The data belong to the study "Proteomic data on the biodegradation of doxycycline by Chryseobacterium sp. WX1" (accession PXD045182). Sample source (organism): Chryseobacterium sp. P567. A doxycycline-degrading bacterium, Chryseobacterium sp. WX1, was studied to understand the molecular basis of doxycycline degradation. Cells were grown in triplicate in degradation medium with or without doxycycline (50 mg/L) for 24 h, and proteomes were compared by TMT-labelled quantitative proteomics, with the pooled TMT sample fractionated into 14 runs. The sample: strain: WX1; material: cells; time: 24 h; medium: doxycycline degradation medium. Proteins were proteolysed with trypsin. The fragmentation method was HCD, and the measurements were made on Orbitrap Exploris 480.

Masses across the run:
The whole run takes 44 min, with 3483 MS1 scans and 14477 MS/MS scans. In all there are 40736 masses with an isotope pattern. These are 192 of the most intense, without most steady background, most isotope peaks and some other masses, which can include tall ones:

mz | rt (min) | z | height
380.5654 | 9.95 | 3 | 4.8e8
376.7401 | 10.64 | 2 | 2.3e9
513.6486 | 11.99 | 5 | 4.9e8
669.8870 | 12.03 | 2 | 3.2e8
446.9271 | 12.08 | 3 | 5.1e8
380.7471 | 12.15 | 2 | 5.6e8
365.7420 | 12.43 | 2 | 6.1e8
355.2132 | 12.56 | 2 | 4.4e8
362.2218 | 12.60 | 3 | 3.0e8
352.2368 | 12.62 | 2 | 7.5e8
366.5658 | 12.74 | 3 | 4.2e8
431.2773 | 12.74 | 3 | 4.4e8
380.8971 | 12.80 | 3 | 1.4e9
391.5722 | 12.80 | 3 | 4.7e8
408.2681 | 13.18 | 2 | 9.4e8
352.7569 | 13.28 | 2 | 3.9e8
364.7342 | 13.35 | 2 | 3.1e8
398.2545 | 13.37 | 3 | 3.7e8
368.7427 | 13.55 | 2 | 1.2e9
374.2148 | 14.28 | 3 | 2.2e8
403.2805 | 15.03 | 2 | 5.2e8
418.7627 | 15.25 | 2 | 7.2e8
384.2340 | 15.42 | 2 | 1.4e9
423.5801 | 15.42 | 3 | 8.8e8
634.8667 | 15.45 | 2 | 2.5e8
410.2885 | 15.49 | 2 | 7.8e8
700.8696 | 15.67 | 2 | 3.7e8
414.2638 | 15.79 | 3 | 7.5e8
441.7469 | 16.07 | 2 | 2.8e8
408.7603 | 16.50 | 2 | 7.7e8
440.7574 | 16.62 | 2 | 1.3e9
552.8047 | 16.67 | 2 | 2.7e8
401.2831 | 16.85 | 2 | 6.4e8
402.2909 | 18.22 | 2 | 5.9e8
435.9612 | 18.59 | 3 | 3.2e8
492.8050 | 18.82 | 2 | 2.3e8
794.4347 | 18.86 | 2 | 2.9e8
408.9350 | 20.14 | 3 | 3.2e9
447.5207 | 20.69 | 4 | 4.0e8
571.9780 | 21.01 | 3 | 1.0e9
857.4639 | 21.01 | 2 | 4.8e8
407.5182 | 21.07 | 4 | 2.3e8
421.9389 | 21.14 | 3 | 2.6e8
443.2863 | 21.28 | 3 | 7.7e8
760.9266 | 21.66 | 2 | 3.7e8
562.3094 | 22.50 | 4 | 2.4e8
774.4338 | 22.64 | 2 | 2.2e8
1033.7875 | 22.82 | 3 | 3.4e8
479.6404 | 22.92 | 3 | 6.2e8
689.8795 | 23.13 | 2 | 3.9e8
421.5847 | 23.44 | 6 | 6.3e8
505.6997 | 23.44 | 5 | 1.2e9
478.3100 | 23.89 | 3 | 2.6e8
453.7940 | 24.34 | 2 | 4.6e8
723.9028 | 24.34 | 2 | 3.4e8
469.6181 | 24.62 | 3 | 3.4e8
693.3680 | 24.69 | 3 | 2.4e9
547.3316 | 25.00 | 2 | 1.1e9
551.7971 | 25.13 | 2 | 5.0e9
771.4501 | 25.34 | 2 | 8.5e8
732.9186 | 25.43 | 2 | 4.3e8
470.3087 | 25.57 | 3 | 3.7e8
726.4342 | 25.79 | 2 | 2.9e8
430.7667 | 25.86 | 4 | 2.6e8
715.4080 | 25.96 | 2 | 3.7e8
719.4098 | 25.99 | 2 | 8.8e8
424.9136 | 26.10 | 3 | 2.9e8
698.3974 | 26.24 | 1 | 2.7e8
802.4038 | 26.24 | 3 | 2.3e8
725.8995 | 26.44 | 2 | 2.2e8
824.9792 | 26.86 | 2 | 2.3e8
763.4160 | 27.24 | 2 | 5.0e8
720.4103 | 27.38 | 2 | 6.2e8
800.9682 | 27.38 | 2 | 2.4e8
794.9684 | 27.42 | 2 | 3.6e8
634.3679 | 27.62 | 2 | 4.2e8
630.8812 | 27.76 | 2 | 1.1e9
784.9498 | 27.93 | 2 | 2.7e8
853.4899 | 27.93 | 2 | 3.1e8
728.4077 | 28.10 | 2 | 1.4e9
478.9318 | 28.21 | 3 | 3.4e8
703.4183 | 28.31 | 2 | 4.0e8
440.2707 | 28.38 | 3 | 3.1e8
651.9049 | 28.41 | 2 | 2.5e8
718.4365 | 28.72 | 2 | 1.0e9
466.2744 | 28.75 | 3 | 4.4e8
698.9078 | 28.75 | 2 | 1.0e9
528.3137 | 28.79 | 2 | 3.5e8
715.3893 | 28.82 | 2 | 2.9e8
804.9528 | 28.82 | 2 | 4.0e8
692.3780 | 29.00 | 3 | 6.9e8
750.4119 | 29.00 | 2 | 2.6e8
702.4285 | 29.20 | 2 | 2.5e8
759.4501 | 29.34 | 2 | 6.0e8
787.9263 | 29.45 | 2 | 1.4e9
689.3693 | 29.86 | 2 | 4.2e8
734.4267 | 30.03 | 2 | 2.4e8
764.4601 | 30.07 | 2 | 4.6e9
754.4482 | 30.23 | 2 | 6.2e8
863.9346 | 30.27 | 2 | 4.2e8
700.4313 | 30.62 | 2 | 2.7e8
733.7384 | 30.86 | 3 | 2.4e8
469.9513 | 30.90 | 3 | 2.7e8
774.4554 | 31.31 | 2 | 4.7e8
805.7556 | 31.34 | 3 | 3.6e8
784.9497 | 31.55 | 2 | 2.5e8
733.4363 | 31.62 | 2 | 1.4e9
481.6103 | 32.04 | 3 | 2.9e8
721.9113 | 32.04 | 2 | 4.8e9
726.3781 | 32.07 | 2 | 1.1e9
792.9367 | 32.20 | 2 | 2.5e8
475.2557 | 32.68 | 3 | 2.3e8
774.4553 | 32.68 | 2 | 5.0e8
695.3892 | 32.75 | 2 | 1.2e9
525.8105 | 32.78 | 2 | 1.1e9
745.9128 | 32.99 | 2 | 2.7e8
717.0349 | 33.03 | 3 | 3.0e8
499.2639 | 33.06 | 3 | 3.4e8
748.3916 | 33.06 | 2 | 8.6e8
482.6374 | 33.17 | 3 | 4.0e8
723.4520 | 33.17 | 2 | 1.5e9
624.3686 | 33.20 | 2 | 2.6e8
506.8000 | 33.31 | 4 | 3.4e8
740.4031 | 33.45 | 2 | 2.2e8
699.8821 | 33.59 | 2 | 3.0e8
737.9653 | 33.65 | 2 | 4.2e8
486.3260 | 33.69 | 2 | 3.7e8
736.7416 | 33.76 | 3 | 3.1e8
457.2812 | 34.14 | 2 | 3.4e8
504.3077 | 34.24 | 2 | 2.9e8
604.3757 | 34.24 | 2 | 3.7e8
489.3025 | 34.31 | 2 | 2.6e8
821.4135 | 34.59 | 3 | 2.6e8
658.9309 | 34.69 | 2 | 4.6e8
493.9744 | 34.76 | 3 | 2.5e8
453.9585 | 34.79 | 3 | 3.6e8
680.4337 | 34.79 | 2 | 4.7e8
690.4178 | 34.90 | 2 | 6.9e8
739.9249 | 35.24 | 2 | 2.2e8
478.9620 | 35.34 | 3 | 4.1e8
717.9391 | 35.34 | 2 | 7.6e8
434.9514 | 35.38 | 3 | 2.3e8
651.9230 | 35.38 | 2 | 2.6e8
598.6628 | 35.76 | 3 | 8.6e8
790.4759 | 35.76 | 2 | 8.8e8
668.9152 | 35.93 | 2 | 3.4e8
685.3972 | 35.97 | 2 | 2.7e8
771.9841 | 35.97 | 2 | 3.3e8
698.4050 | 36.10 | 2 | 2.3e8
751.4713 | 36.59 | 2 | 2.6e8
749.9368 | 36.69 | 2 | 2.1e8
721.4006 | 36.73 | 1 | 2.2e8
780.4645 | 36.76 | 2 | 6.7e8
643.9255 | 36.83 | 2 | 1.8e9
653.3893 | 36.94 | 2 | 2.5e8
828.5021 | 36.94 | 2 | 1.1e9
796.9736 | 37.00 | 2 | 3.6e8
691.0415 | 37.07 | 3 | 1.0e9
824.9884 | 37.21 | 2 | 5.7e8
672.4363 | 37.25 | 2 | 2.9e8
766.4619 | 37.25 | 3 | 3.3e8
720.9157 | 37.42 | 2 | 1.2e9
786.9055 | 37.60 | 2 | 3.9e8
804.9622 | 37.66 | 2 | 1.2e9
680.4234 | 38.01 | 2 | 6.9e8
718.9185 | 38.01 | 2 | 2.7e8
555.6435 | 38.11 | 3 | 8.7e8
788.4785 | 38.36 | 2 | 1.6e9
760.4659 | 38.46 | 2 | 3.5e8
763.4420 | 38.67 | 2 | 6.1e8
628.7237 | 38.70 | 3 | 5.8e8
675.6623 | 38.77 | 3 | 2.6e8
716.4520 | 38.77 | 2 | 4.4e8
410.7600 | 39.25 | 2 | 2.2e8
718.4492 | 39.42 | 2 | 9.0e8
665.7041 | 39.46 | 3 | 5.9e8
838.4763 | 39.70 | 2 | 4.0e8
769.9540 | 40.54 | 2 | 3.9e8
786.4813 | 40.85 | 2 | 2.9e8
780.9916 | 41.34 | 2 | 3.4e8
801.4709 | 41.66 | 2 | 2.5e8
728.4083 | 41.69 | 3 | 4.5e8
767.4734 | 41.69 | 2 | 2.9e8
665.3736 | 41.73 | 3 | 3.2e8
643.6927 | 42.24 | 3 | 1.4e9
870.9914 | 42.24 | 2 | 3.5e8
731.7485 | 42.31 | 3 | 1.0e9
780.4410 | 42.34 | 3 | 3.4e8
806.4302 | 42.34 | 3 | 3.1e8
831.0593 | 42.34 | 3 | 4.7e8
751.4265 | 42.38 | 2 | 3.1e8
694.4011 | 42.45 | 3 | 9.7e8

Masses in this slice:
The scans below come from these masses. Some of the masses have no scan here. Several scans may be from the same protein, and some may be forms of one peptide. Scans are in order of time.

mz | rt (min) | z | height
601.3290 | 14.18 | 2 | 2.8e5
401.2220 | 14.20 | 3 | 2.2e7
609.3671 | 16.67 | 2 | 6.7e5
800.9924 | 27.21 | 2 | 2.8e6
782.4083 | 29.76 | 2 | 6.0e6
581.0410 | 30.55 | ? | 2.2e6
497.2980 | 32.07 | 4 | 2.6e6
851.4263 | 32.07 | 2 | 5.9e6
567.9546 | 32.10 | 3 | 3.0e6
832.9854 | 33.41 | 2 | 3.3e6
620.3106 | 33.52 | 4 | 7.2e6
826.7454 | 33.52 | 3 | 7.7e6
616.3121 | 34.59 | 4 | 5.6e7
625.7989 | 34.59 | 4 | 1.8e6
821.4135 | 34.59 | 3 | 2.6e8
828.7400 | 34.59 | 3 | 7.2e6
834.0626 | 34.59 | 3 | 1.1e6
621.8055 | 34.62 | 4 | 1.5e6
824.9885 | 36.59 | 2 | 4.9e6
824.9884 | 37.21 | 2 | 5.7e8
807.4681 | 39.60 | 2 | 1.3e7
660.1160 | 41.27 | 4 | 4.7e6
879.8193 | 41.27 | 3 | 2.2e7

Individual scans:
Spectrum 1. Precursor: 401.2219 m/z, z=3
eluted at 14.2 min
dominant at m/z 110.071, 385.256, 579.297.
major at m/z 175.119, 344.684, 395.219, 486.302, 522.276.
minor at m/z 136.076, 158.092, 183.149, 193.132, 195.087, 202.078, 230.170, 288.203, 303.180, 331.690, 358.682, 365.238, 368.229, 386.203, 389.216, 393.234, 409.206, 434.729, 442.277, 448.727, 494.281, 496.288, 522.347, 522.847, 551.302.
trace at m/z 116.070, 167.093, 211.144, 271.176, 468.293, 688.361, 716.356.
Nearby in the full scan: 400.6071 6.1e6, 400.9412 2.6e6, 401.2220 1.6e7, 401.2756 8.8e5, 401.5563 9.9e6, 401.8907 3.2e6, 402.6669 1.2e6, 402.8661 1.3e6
Ranking:
1. (+229.16)-YEGHTPLR: secure, 99%
Protein: Pseudouridine synthase (EU348_14015, A0A411DTX6, Chryseobacterium indologenes)
Fragment matches:
H immonium: 110.07
b3+: 579.30
y3+: 385.26
prec-H2O+++: 395.22
y1+: 175.12
b2+: 522.28
y4+: 486.30
b1+: 393.23
tag ion: 230.17
b4++: 358.68
y5-H2O++: 303.18
y3-NH3+: 368.23
y6-H2O++: 331.69
b5++: 409.21
a2+: 494.28
a1+: 365.24
b6-H2O++: 448.73
y3++: 193.13
Y immonium: 136.08
int(PL-CO): 183.15
y2+: 288.20
a3+: 551.30
y1-NH3+: 158.09
int(GH): 195.09
int(GH-CO): 167.09
y2-NH3+: 271.18
a4+: 688.36
int(PL): 211.14
b4+: 716.36
y4-H2O+: 468.29

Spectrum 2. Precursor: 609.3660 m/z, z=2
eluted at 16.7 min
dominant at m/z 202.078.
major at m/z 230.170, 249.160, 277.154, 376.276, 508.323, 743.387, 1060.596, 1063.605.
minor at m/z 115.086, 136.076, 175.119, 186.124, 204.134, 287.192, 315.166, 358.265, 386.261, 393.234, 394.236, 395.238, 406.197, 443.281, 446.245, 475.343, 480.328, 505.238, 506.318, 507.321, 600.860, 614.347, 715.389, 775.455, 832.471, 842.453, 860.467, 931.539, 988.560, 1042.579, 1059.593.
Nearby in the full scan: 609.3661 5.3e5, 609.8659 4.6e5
Ranking:
1. (+229.16)-GVGGNEVK(+229.16): secure, 99%
Protein: Type VI secretion system contractile sheath small subunit (EU348_16565, A0A411DQP1, Chryseobacterium indologenes)
Fragment matches:
tag ion: 230.17
b6+: 743.39
y1+: 376.28
y6+: 832.47
y2+: 475.34
b1+: 287.19
b7+: 842.45
b2+: 386.26
a2+: 358.27
prec-NH3++: 600.86
b5+: 614.35
y7+: 931.54
y5+: 775.46
b3+: 443.28
a6+: 715.39

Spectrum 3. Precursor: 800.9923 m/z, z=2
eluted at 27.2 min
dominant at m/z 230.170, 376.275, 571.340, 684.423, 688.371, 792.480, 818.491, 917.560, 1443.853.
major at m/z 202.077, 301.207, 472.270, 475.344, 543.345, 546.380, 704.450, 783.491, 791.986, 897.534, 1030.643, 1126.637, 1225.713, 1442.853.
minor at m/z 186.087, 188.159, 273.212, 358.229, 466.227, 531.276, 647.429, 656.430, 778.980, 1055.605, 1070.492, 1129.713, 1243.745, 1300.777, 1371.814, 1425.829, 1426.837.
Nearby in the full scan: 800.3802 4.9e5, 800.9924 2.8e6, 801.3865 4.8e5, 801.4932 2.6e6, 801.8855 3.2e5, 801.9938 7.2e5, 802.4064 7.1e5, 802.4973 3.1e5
Ranking:
1. (+229.16)-AGNVIVNGTAVK(+229.16): secure, 99%
Protein: Pseudouridine synthase (EU348_14015, A0A411DTX6, Chryseobacterium indologenes)
Fragment matches:
tag ion: 230.17
b4+: 571.34
y1+: 376.28
b5+: 684.42
prec-NH3++: 792.48
y7+: 917.56
y6+: 818.49
b6+: 783.49
b3+: 472.27
a4+: 543.35
y8+: 1030.64
y5+: 704.45
y2+: 475.34
y3+: 546.38
b1+: 301.21
b7+: 897.53
b10+: 1126.64
prec-H2O++: 791.99
b11+: 1225.71
a1+: 273.21
b9+: 1055.61
y11+: 1300.78
b2+: 358.23
a5+: 656.43
y4+: 647.43
y9+: 1129.71
y10+: 1243.75

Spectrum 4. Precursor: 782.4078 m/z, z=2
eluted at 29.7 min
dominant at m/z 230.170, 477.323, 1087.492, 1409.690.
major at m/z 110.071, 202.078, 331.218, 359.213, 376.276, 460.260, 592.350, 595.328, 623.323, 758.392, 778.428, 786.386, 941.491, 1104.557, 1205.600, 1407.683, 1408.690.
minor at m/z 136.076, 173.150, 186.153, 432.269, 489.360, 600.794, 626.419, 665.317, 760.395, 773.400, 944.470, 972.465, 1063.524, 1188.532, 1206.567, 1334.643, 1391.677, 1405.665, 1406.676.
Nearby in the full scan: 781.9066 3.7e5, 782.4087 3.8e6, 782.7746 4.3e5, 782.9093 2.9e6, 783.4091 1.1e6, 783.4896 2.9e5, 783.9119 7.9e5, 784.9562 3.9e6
Ranking:
1. (+229.16)-ETYYWDTK(+229.16): secure, 99%
Protein: General stress protein (AOB46_12070, A0A0N1KT40, Chryseobacterium indologenes)
Fragment matches:
tag ion: 230.17
y2+: 477.32
b6+: 1087.49
b4+: 786.39
b3+: 623.32
b1+: 359.21
y1+: 376.28
y4+: 778.43
b2+: 460.26
y5+: 941.49
y3+: 592.35
a1+: 331.22
y7+: 1205.60
a3+: 595.33
y6+: 1104.56
a4+: 758.39
b5+: 972.47
prec-H2O++: 773.40
Y immonium: 136.08
a5+: 944.47
a2+: 432.27
b7+: 1188.53

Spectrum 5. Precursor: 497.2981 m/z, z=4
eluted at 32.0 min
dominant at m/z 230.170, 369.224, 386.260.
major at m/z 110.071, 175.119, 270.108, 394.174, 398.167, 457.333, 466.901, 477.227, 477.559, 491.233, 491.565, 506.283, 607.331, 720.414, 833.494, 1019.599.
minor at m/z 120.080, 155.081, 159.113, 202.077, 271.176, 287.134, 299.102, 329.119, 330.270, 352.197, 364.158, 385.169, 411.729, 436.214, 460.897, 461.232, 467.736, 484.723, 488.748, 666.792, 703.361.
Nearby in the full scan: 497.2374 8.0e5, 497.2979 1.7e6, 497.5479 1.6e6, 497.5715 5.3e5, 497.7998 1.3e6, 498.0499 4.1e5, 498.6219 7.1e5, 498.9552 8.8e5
Ranking:
1. VK(+229.16)PGDQISVLLTHPPR: secure, 99%
Protein: Pseudouridine synthase (EU348_14015, A0A411DTX6, Chryseobacterium indologenes)
Fragment matches:
y3+: 369.22
tag ion: 230.17
b2+: 457.33
H immonium: 110.07
y1+: 175.12
y5+: 607.33
y6+: 720.41
y9+: 1019.60
y7+: 833.49
y4+: 506.28
int(PGD): 270.11
int(PGDQ): 398.17
y3-NH3+: 352.20

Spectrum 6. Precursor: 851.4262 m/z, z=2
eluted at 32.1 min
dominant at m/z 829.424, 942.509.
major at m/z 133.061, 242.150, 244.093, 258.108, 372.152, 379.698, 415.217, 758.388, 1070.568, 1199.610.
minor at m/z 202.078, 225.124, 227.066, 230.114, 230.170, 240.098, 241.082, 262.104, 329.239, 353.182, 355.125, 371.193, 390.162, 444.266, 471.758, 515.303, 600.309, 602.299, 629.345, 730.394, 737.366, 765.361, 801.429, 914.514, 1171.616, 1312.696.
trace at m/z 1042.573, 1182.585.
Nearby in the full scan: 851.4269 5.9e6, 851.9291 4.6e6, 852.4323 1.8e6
Ranking:
1. (+229.16)-VDANEAIQEIQEN: secure, 99%
Protein: Type VI secretion system contractile sheath small subunit (EU348_16565, A0A411DQP1, Chryseobacterium indologenes)
Fragment matches:
b6+: 829.42
b7+: 942.51
b5+: 758.39
b9+: 1199.61
int(QE): 258.11
y1+: 133.06
b8+: 1070.57
y3-H2O+: 372.15
int(IQ): 242.15
y2-H2O+: 244.09
int(IQE): 371.19
b4+: 629.35
b2+: 444.27
int(QE-H2O): 240.10
int(QE-CO): 230.11
a7+: 914.51
a6+: 801.43
b10+: 1312.70
tag ion: 230.17
a5+: 730.39
y3+: 390.16
b3+: 515.30
a9+: 1171.62
b1+: 329.24
int(IQE-H2O): 353.18
y2+: 262.10
b9-NH3+: 1182.59
a8+: 1042.57

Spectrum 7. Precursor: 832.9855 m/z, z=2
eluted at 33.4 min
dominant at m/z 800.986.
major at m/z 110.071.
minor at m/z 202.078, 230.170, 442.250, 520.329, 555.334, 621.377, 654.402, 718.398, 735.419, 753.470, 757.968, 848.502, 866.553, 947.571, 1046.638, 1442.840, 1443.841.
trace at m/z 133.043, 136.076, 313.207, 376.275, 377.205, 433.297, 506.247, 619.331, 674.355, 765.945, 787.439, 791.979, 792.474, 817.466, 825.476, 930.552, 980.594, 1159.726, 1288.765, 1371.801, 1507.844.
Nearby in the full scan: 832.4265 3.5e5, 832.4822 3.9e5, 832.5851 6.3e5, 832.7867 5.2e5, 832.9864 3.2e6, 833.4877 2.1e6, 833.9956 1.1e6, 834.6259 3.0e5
Ranking:
1. (+229.16)-M(+15.99)ELVVLNTSGK(+229.16): secure, 99%
Protein: Large ribosomal subunit protein uL4 (rplD, A0A411DNH6, Chryseobacterium indologenes)
Fragment matches:
prec-CH4SO++: 800.99
tag ion: 230.17
b4-CH4SO+: 654.40
y6+: 848.50
y7+: 947.57
b5-CH4SO+: 753.47
y5+: 735.42
b3-CH4SO+: 555.33
b2-CH4SO+: 442.25
y8+: 1046.64
b4+: 718.40
b6-CH4SO+: 866.55
y3+: 520.33
y4+: 621.38
y2+: 433.30
y1+: 376.28
y9+: 1159.73
b5+: 817.47
b3+: 619.33
b2+: 506.25
y10+: 1288.77
b7-CH4SO+: 980.59
b1+: 377.21
b6+: 930.55

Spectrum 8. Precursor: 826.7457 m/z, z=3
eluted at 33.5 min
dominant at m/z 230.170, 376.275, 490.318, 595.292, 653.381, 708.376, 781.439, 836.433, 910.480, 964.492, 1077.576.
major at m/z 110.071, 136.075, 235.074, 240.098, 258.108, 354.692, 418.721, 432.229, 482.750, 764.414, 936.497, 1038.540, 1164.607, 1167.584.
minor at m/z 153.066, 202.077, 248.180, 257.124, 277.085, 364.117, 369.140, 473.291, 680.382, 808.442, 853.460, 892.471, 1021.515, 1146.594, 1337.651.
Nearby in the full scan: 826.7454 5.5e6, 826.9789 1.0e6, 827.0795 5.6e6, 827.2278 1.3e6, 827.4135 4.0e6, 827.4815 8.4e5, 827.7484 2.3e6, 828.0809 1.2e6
Ranking:
1. (+229.16)-SDYLQQLSM(+15.99)EQEQYNK(+229.16): secure, 99%
Protein: Type VI secretion system contractile sheath small subunit (EU348_16565, A0A411DQP1, Chryseobacterium indologenes)
Fragment matches:
b6+: 964.49
b4+: 708.38
b5+: 836.43
y3+: 653.38
y2+: 490.32
b3+: 595.29
y4+: 781.44
b7+: 1077.58
tag ion: 230.17
y5+: 910.48
y1+: 376.28
b2+: 432.23
int(EQ-H2O): 240.10
b8+: 1164.61
int(SM(+15.99)): 235.07
y4-NH3+: 764.41
y6+: 1038.54
int(EQ): 258.11
y7+: 1167.58
a6+: 936.50
Y immonium: 136.08
y6-NH3+: 1021.52
int(SM(+15.99)E): 364.12
a4+: 680.38
int(M(+15.99)E): 277.09
y9-CH4SO+: 1337.65
a5+: 808.44
int(QQ): 257.12
y5-H2O+: 892.47
b8-H2O+: 1146.59
y2-NH3+: 473.29

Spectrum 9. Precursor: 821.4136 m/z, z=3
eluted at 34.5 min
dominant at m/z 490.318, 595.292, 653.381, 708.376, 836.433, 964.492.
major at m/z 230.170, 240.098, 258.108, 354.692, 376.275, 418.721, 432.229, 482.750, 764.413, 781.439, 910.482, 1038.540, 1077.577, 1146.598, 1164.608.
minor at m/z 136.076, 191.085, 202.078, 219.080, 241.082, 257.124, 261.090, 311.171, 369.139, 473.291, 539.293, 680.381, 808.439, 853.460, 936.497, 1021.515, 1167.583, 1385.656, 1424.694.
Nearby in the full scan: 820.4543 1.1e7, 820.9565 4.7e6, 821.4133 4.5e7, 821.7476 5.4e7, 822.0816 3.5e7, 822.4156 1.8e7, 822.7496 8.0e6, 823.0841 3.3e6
Against scan 8, the neutral mass is about 16.00 Da lighter. Shared peaks include scan 8's b8+, y1+, y2+, y3+, y4+, y5+, y6+ and y7+.
Ranking:
1. (+229.16)-SDYLQQLSMEQEQYNK(+229.16): secure, 99%
Protein: Type VI secretion system contractile sheath small subunit (EU348_16565, A0A411DQP1, Chryseobacterium indologenes)
Fragment matches:
b4+: 708.38
b5+: 836.43
y2+: 490.32
b3+: 595.29
y3+: 653.38
b6+: 964.49
tag ion: 230.17
y4+: 781.44
y1+: 376.28
y5+: 910.48
b7+: 1077.58
int(EQ-H2O): 240.10
b2+: 432.23
b8+: 1164.61
int(EQ): 258.11
y6+: 1038.54
y4-NH3+: 764.41
b8-H2O+: 1146.60
int(QQ): 257.12
y6-NH3+: 1021.52
y7+: 1167.58
a6+: 936.50
a4+: 680.38
a5+: 808.44
Y immonium: 136.08
int(SM-CO): 191.09
int(ME): 261.09
y2-NH3+: 473.29
y9+: 1385.66
int(SM): 219.08
b10+: 1424.69

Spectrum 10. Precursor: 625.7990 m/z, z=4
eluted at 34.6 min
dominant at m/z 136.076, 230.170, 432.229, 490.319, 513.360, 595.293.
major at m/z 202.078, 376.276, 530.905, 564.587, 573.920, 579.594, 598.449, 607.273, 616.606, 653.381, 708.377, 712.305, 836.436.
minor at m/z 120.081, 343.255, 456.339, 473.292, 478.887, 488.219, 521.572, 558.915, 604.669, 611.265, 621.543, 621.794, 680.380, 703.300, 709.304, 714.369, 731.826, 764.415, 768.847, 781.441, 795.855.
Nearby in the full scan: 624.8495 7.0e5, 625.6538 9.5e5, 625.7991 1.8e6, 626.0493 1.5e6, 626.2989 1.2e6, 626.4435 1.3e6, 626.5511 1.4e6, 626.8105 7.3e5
Against scan 9, the neutral mass is about 37.95 Da heavier. Recurring here: that scan's b2+, b3+, b4+, b5+, y1+, y2+, y3+ and y4+.
Ranking:
1. (+229.16)-SDYLQQLSMEQEQYNK(+229.16) and a calcium ion in place of two protons (+37.947 Da), position not fixed by the fragments: probable, 90%
Protein: Type VI secretion system contractile sheath small subunit (EU348_16565, A0A411DQP1, Chryseobacterium indologenes)
Fragment matches:
b3+: 595.29
tag ion: 230.17
Y immonium: 136.08
y2+: 490.32
b2+: 432.23
y1+: 376.28
y3+: 653.38
b4+: 708.38
y9++: 712.31
b5+: 836.44
y2-NH3+: 473.29
y4-NH3+: 764.42
prec-NH3++++ isotope: 621.79
prec-NH3++++: 621.54
y4+: 781.44
y10++: 768.85
y9-H2O++: 703.30
a4+: 680.38

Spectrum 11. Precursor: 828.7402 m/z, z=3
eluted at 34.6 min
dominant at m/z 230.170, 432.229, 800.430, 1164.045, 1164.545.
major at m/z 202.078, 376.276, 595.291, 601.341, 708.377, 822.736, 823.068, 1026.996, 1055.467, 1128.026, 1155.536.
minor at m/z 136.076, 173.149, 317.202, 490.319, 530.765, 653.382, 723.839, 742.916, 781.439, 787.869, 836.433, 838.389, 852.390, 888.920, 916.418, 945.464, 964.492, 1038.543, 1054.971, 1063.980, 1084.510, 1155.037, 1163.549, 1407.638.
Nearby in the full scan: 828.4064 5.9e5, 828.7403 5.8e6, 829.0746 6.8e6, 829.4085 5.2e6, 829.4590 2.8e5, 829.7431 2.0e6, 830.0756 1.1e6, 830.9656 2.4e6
Relative to scan 9, this peptide measures about 21.98 Da heavier. Shared peaks include scan 9's b4+, b5+, b6+, y1+, y2+, y3+, y4+ and y6+. Shifted by that mass: that scan's y9+ to 1407.64.
Ranking:
1. (+229.16)-SDYLQQLSMEQEQYNK(+229.16) with a sodium ion in place of a proton (+21.982 Da); the site is not settled: probable, 90%
Protein: Type VI secretion system contractile sheath small subunit (EU348_16565, A0A411DQP1, Chryseobacterium indologenes)
Fragment matches:
tag ion: 230.17
b2+: 432.23
prec-NH3+++: 823.07
y14++: 1027.00
b3+: 595.29
y1+: 376.28
prec-H2O+++: 822.74
b4+: 708.38
b5+: 836.43
y4+: 781.44
y3+: 653.38
y2+: 490.32
y9+: 1407.64
b6+: 964.49
b1+: 317.20
y12++: 888.92
y13++: 945.46
y6+: 1038.54
y15++: 1084.51
Y immonium: 136.08

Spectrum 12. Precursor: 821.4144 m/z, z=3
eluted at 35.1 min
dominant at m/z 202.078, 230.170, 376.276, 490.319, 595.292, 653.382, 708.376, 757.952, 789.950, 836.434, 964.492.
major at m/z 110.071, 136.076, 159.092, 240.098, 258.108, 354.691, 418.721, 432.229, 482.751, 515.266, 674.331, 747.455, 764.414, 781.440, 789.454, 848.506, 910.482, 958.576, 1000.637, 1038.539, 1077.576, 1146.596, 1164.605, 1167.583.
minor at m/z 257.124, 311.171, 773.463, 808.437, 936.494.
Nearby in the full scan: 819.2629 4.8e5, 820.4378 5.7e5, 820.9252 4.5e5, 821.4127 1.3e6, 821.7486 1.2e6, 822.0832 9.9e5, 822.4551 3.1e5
Same precursor as scan 9. The peaks in common include scan 9's b8+, y1+, y2+, y3+, y4+, y5+, y6+ and y7+.
Ranking:
1. (+229.16)-SDYLQQLSMEQEQYNK(+229.16): secure, 99%
Protein: Type VI secretion system contractile sheath small subunit (EU348_16565, A0A411DQP1, Chryseobacterium indologenes)
Fragment matches:
tag ion: 230.17
b4+: 708.38
y3+: 653.38
b3+: 595.29
b5+: 836.43
y2+: 490.32
b6+: 964.49
y1+: 376.28
y4+: 781.44
int(EQ-H2O): 240.10
y5+: 910.48
b2+: 432.23
b7+: 1077.58
b8+: 1164.61
int(EQ): 258.11
Y immonium: 136.08
y6+: 1038.54
y4-NH3+: 764.41
b8-H2O+: 1146.60
y7+: 1167.58
a6+: 936.49
int(QQ): 257.12
a5+: 808.44

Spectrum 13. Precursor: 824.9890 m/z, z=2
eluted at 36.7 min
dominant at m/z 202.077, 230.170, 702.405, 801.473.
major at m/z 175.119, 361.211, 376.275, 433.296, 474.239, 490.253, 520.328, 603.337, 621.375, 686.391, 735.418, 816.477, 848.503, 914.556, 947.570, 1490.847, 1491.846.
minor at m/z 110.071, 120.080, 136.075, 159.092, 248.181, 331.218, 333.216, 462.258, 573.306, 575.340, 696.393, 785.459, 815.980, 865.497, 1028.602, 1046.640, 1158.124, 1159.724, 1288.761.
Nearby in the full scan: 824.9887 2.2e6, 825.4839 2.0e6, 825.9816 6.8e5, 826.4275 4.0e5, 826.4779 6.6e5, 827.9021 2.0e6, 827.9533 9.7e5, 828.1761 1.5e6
Compared with scan 7, the neutral mass is about 15.99 Da lighter. Shared peaks include that scan's y3+, y4+, y5+, y6+, y7+, y8+, y9+ and y10+. Moved by the same mass: scan 7's b1+ to 361.21, b2+ to 490.25, b3+ to 603.34, b4+ to 702.41, b5+ to 801.47.
Ranking:
1. (+229.16)-MELVVLNTSGK(+229.16): secure, 99%
Protein: Large ribosomal subunit protein uL4 (rplD, A0A411DNH6, Chryseobacterium indologenes)
Fragment matches:
tag ion: 230.17
b4+: 702.41
b5+: 801.47
b3+: 603.34
y6+: 848.50
b2+: 490.25
y7+: 947.57
y1+: 376.28
y5+: 735.42
y4+: 621.38
b6+: 914.56
y2+: 433.30
b1+: 361.21
prec-NH3++: 816.48
y3+: 520.33
y8+: 1046.64
b7+: 1028.60
y10+: 1288.76
prec-H2O++: 815.98
a3+: 575.34
a1+: 333.22
y9+: 1159.72
a2+: 462.26

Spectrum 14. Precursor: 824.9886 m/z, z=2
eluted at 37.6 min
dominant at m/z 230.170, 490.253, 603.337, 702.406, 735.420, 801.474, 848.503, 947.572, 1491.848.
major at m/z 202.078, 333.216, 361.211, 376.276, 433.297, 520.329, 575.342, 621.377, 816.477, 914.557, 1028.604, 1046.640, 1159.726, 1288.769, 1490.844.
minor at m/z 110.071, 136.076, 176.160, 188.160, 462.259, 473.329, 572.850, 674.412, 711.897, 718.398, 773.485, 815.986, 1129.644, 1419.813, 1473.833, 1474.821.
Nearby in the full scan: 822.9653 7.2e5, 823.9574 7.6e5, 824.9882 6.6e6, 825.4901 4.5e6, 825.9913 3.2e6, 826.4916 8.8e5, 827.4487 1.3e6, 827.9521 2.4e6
Same precursor as scan 13. Recurring here: scan 13's y3+, y4+, y5+, y6+, y7+, y8+, y9+ and y10+.
Ranking:
1. (+229.16)-MELVVLNTSGK(+229.16): secure, 99%
Protein: Large ribosomal subunit protein uL4 (rplD, A0A411DNH6, Chryseobacterium indologenes)
Fragment matches:
b4+: 702.41
tag ion: 230.17
b3+: 603.34
b5+: 801.47
b2+: 490.25
y6+: 848.50
y7+: 947.57
y5+: 735.42
y8+: 1046.64
b6+: 914.56
b1+: 361.21
y4+: 621.38
y3+: 520.33
y2+: 433.30
prec-NH3++: 816.48
y1+: 376.28
y9+: 1159.73
y10+: 1288.77
a1+: 333.22
a3+: 575.34
b7+: 1028.60
prec-H2O++: 815.99
a2+: 462.26
a4+: 674.41
y5-NH3+: 718.40
b8+: 1129.64
a5+: 773.49

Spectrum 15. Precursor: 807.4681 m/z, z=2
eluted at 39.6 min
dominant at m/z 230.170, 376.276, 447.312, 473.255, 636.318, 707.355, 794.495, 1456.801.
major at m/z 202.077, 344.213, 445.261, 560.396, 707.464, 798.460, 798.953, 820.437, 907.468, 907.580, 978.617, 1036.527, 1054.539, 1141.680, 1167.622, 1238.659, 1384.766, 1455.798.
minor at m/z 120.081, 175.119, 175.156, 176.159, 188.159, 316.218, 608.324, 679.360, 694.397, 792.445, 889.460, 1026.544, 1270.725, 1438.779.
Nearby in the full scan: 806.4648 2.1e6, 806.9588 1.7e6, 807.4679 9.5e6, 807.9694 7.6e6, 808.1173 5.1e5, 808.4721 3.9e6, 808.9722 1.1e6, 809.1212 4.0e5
Ranking:
1. (+229.16)-NEYALSFLAK(+229.16): secure, 99%
Protein: Pseudouridine synthase (EU348_14015, A0A411DTX6, Chryseobacterium indologenes)
Fragment matches:
tag ion: 230.17
b4+: 707.36
b2+: 473.26
y1+: 376.28
y2+: 447.31
y5+: 794.50
b3+: 636.32
b5+: 820.44
b6+: 907.47
y7+: 978.62
y6+: 907.58
b8+: 1167.62
y3+: 560.40
b1+: 344.21
prec-NH3++: 798.95
y8+: 1141.68
b7+: 1054.54
y4+: 707.46
b7-H2O+: 1036.53
a2+: 445.26
b9+: 1238.66
prec-H2O++: 798.46
a3+: 608.32
b6-H2O+: 889.46
y9+: 1270.73
a5+: 792.45
a1+: 316.22
a4+: 679.36
F immonium: 120.08
a7+: 1026.54

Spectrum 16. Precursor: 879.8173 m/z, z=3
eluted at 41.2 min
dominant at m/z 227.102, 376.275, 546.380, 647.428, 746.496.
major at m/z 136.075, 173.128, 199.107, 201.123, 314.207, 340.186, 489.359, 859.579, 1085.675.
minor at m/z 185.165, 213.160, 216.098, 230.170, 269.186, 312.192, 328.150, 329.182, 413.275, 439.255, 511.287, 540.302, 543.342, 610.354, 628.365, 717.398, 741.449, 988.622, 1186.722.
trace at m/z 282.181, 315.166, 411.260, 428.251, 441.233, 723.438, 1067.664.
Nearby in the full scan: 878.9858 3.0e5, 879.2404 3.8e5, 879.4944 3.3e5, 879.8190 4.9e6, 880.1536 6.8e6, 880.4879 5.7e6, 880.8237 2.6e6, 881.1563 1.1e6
Ranking:
1. SLIVSQLTTEESYTPEIVTGLK(+229.16): secure, 99%
Protein: Type VI secretion system contractile sheath small subunit (EU348_16565, A0A411DQP1, Chryseobacterium indologenes)
Fragment matches:
y4+: 647.43
y3+: 546.38
int(PE): 227.10
y1+: 376.28
y5+: 746.50
y8+: 1085.68
b3+: 314.21
b2+: 201.12
int(PEI): 340.19
y2+: 489.36
Y immonium: 136.08
a2+: 173.13
int(TP): 199.11
y6+: 859.58
tag ion: 230.17
b4+: 413.28
b7+: 741.45
int(TPE): 328.15
int(PEIV): 439.26
int(IV-CO): 185.17
int(SQ): 216.10
b6+: 628.37
y9+: 1186.72
y8++: 543.34
y7+: 988.62
int(IV): 213.16
b6-H2O+: 610.35
int(PEIVT): 540.30
int(SQL): 329.18
int(TPEI): 441.23
int(VSQ): 315.17
int(IVSQ): 428.25
b7-H2O+: 723.44
y8-H2O+: 1067.66

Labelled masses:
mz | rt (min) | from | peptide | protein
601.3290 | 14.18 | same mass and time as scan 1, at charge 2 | (+229.16)-YEGHTPLR | Pseudouridine synthase (A0A411DTX6)
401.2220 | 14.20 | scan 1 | (+229.16)-YEGHTPLR | Pseudouridine synthase (A0A411DTX6)
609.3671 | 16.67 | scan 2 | (+229.16)-GVGGNEVK(+229.16) | Type VI secretion system contractile sheath small subunit (A0A411DQP1)
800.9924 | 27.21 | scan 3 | (+229.16)-AGNVIVNGTAVK(+229.16) | Pseudouridine synthase (A0A411DTX6)
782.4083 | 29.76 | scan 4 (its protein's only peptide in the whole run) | (+229.16)-ETYYWDTK(+229.16) | General stress protein (A0A0N1KT40) (rests on one peptide)
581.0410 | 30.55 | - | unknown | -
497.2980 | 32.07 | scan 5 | VK(+229.16)PGDQISVLLTHPPR | Pseudouridine synthase (A0A411DTX6)
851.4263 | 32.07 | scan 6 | (+229.16)-VDANEAIQEIQEN | Type VI secretion system contractile sheath small subunit (A0A411DQP1)
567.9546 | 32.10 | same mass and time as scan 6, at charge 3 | (+229.16)-VDANEAIQEIQEN | Type VI secretion system contractile sheath small subunit (A0A411DQP1)
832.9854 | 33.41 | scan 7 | (+229.16)-M(+15.99)ELVVLNTSGK(+229.16) | rplD
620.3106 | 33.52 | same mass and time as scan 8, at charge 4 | (+229.16)-SDYLQQLSM(+15.99)EQEQYNK(+229.16) | Type VI secretion system contractile sheath small subunit (A0A411DQP1)
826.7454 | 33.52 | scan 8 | (+229.16)-SDYLQQLSM(+15.99)EQEQYNK(+229.16) | Type VI secretion system contractile sheath small subunit (A0A411DQP1)
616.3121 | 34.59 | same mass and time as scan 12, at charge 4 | (+229.16)-SDYLQQLSMEQEQYNK(+229.16) | Type VI secretion system contractile sheath small subunit (A0A411DQP1)
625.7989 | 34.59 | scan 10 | (+229.16)-SDYLQQLSMEQEQYNK(+229.16) with a calcium ion in place of two protons (+37.947 Da); the site is not settled | Type VI secretion system contractile sheath small subunit (A0A411DQP1)
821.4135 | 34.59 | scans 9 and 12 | (+229.16)-SDYLQQLSMEQEQYNK(+229.16) | Type VI secretion system contractile sheath small subunit (A0A411DQP1)
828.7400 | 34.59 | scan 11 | (+229.16)-SDYLQQLSMEQEQYNK(+229.16) plus a sodium ion in place of a proton (+21.982 Da), site not determined | Type VI secretion system contractile sheath small subunit (A0A411DQP1)
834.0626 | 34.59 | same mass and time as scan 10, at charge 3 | (+229.16)-SDYLQQLSMEQEQYNK(+229.16) with a calcium ion in place of two protons (+37.947 Da); the site is not settled | Type VI secretion system contractile sheath small subunit (A0A411DQP1)
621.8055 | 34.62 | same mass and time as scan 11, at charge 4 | (+229.16)-SDYLQQLSMEQEQYNK(+229.16) and a sodium ion in place of a proton (+21.982 Da), position not fixed by the fragments | Type VI secretion system contractile sheath small subunit (A0A411DQP1)
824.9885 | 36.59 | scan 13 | (+229.16)-MELVVLNTSGK(+229.16) | rplD
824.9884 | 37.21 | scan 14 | (+229.16)-MELVVLNTSGK(+229.16) | rplD
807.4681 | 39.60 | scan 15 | (+229.16)-NEYALSFLAK(+229.16) | Pseudouridine synthase (A0A411DTX6)
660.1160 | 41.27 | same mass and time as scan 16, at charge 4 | SLIVSQLTTEESYTPEIVTGLK(+229.16) | Type VI secretion system contractile sheath small subunit (A0A411DQP1)
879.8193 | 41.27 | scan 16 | SLIVSQLTTEESYTPEIVTGLK(+229.16) | Type VI secretion system contractile sheath small subunit (A0A411DQP1)

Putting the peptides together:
- Scans 1, 3, 5 and 15: 4 peptides of Pseudouridine synthase (EU348_14015, A0A411DTX6, Chryseobacterium indologenes). These scans cover residues 52-63, 68-83, 164-173 and 270-277 of its 339 residues.
- Scans 2, 6, 8, 9, 10, 11, 12 and 16: 4 peptides of Type VI secretion system contractile sheath small subunit (EU348_16565, A0A411DQP1, Chryseobacterium indologenes). These scans cover residues 45-65, 67-88 and 134-149 of its 186 residues.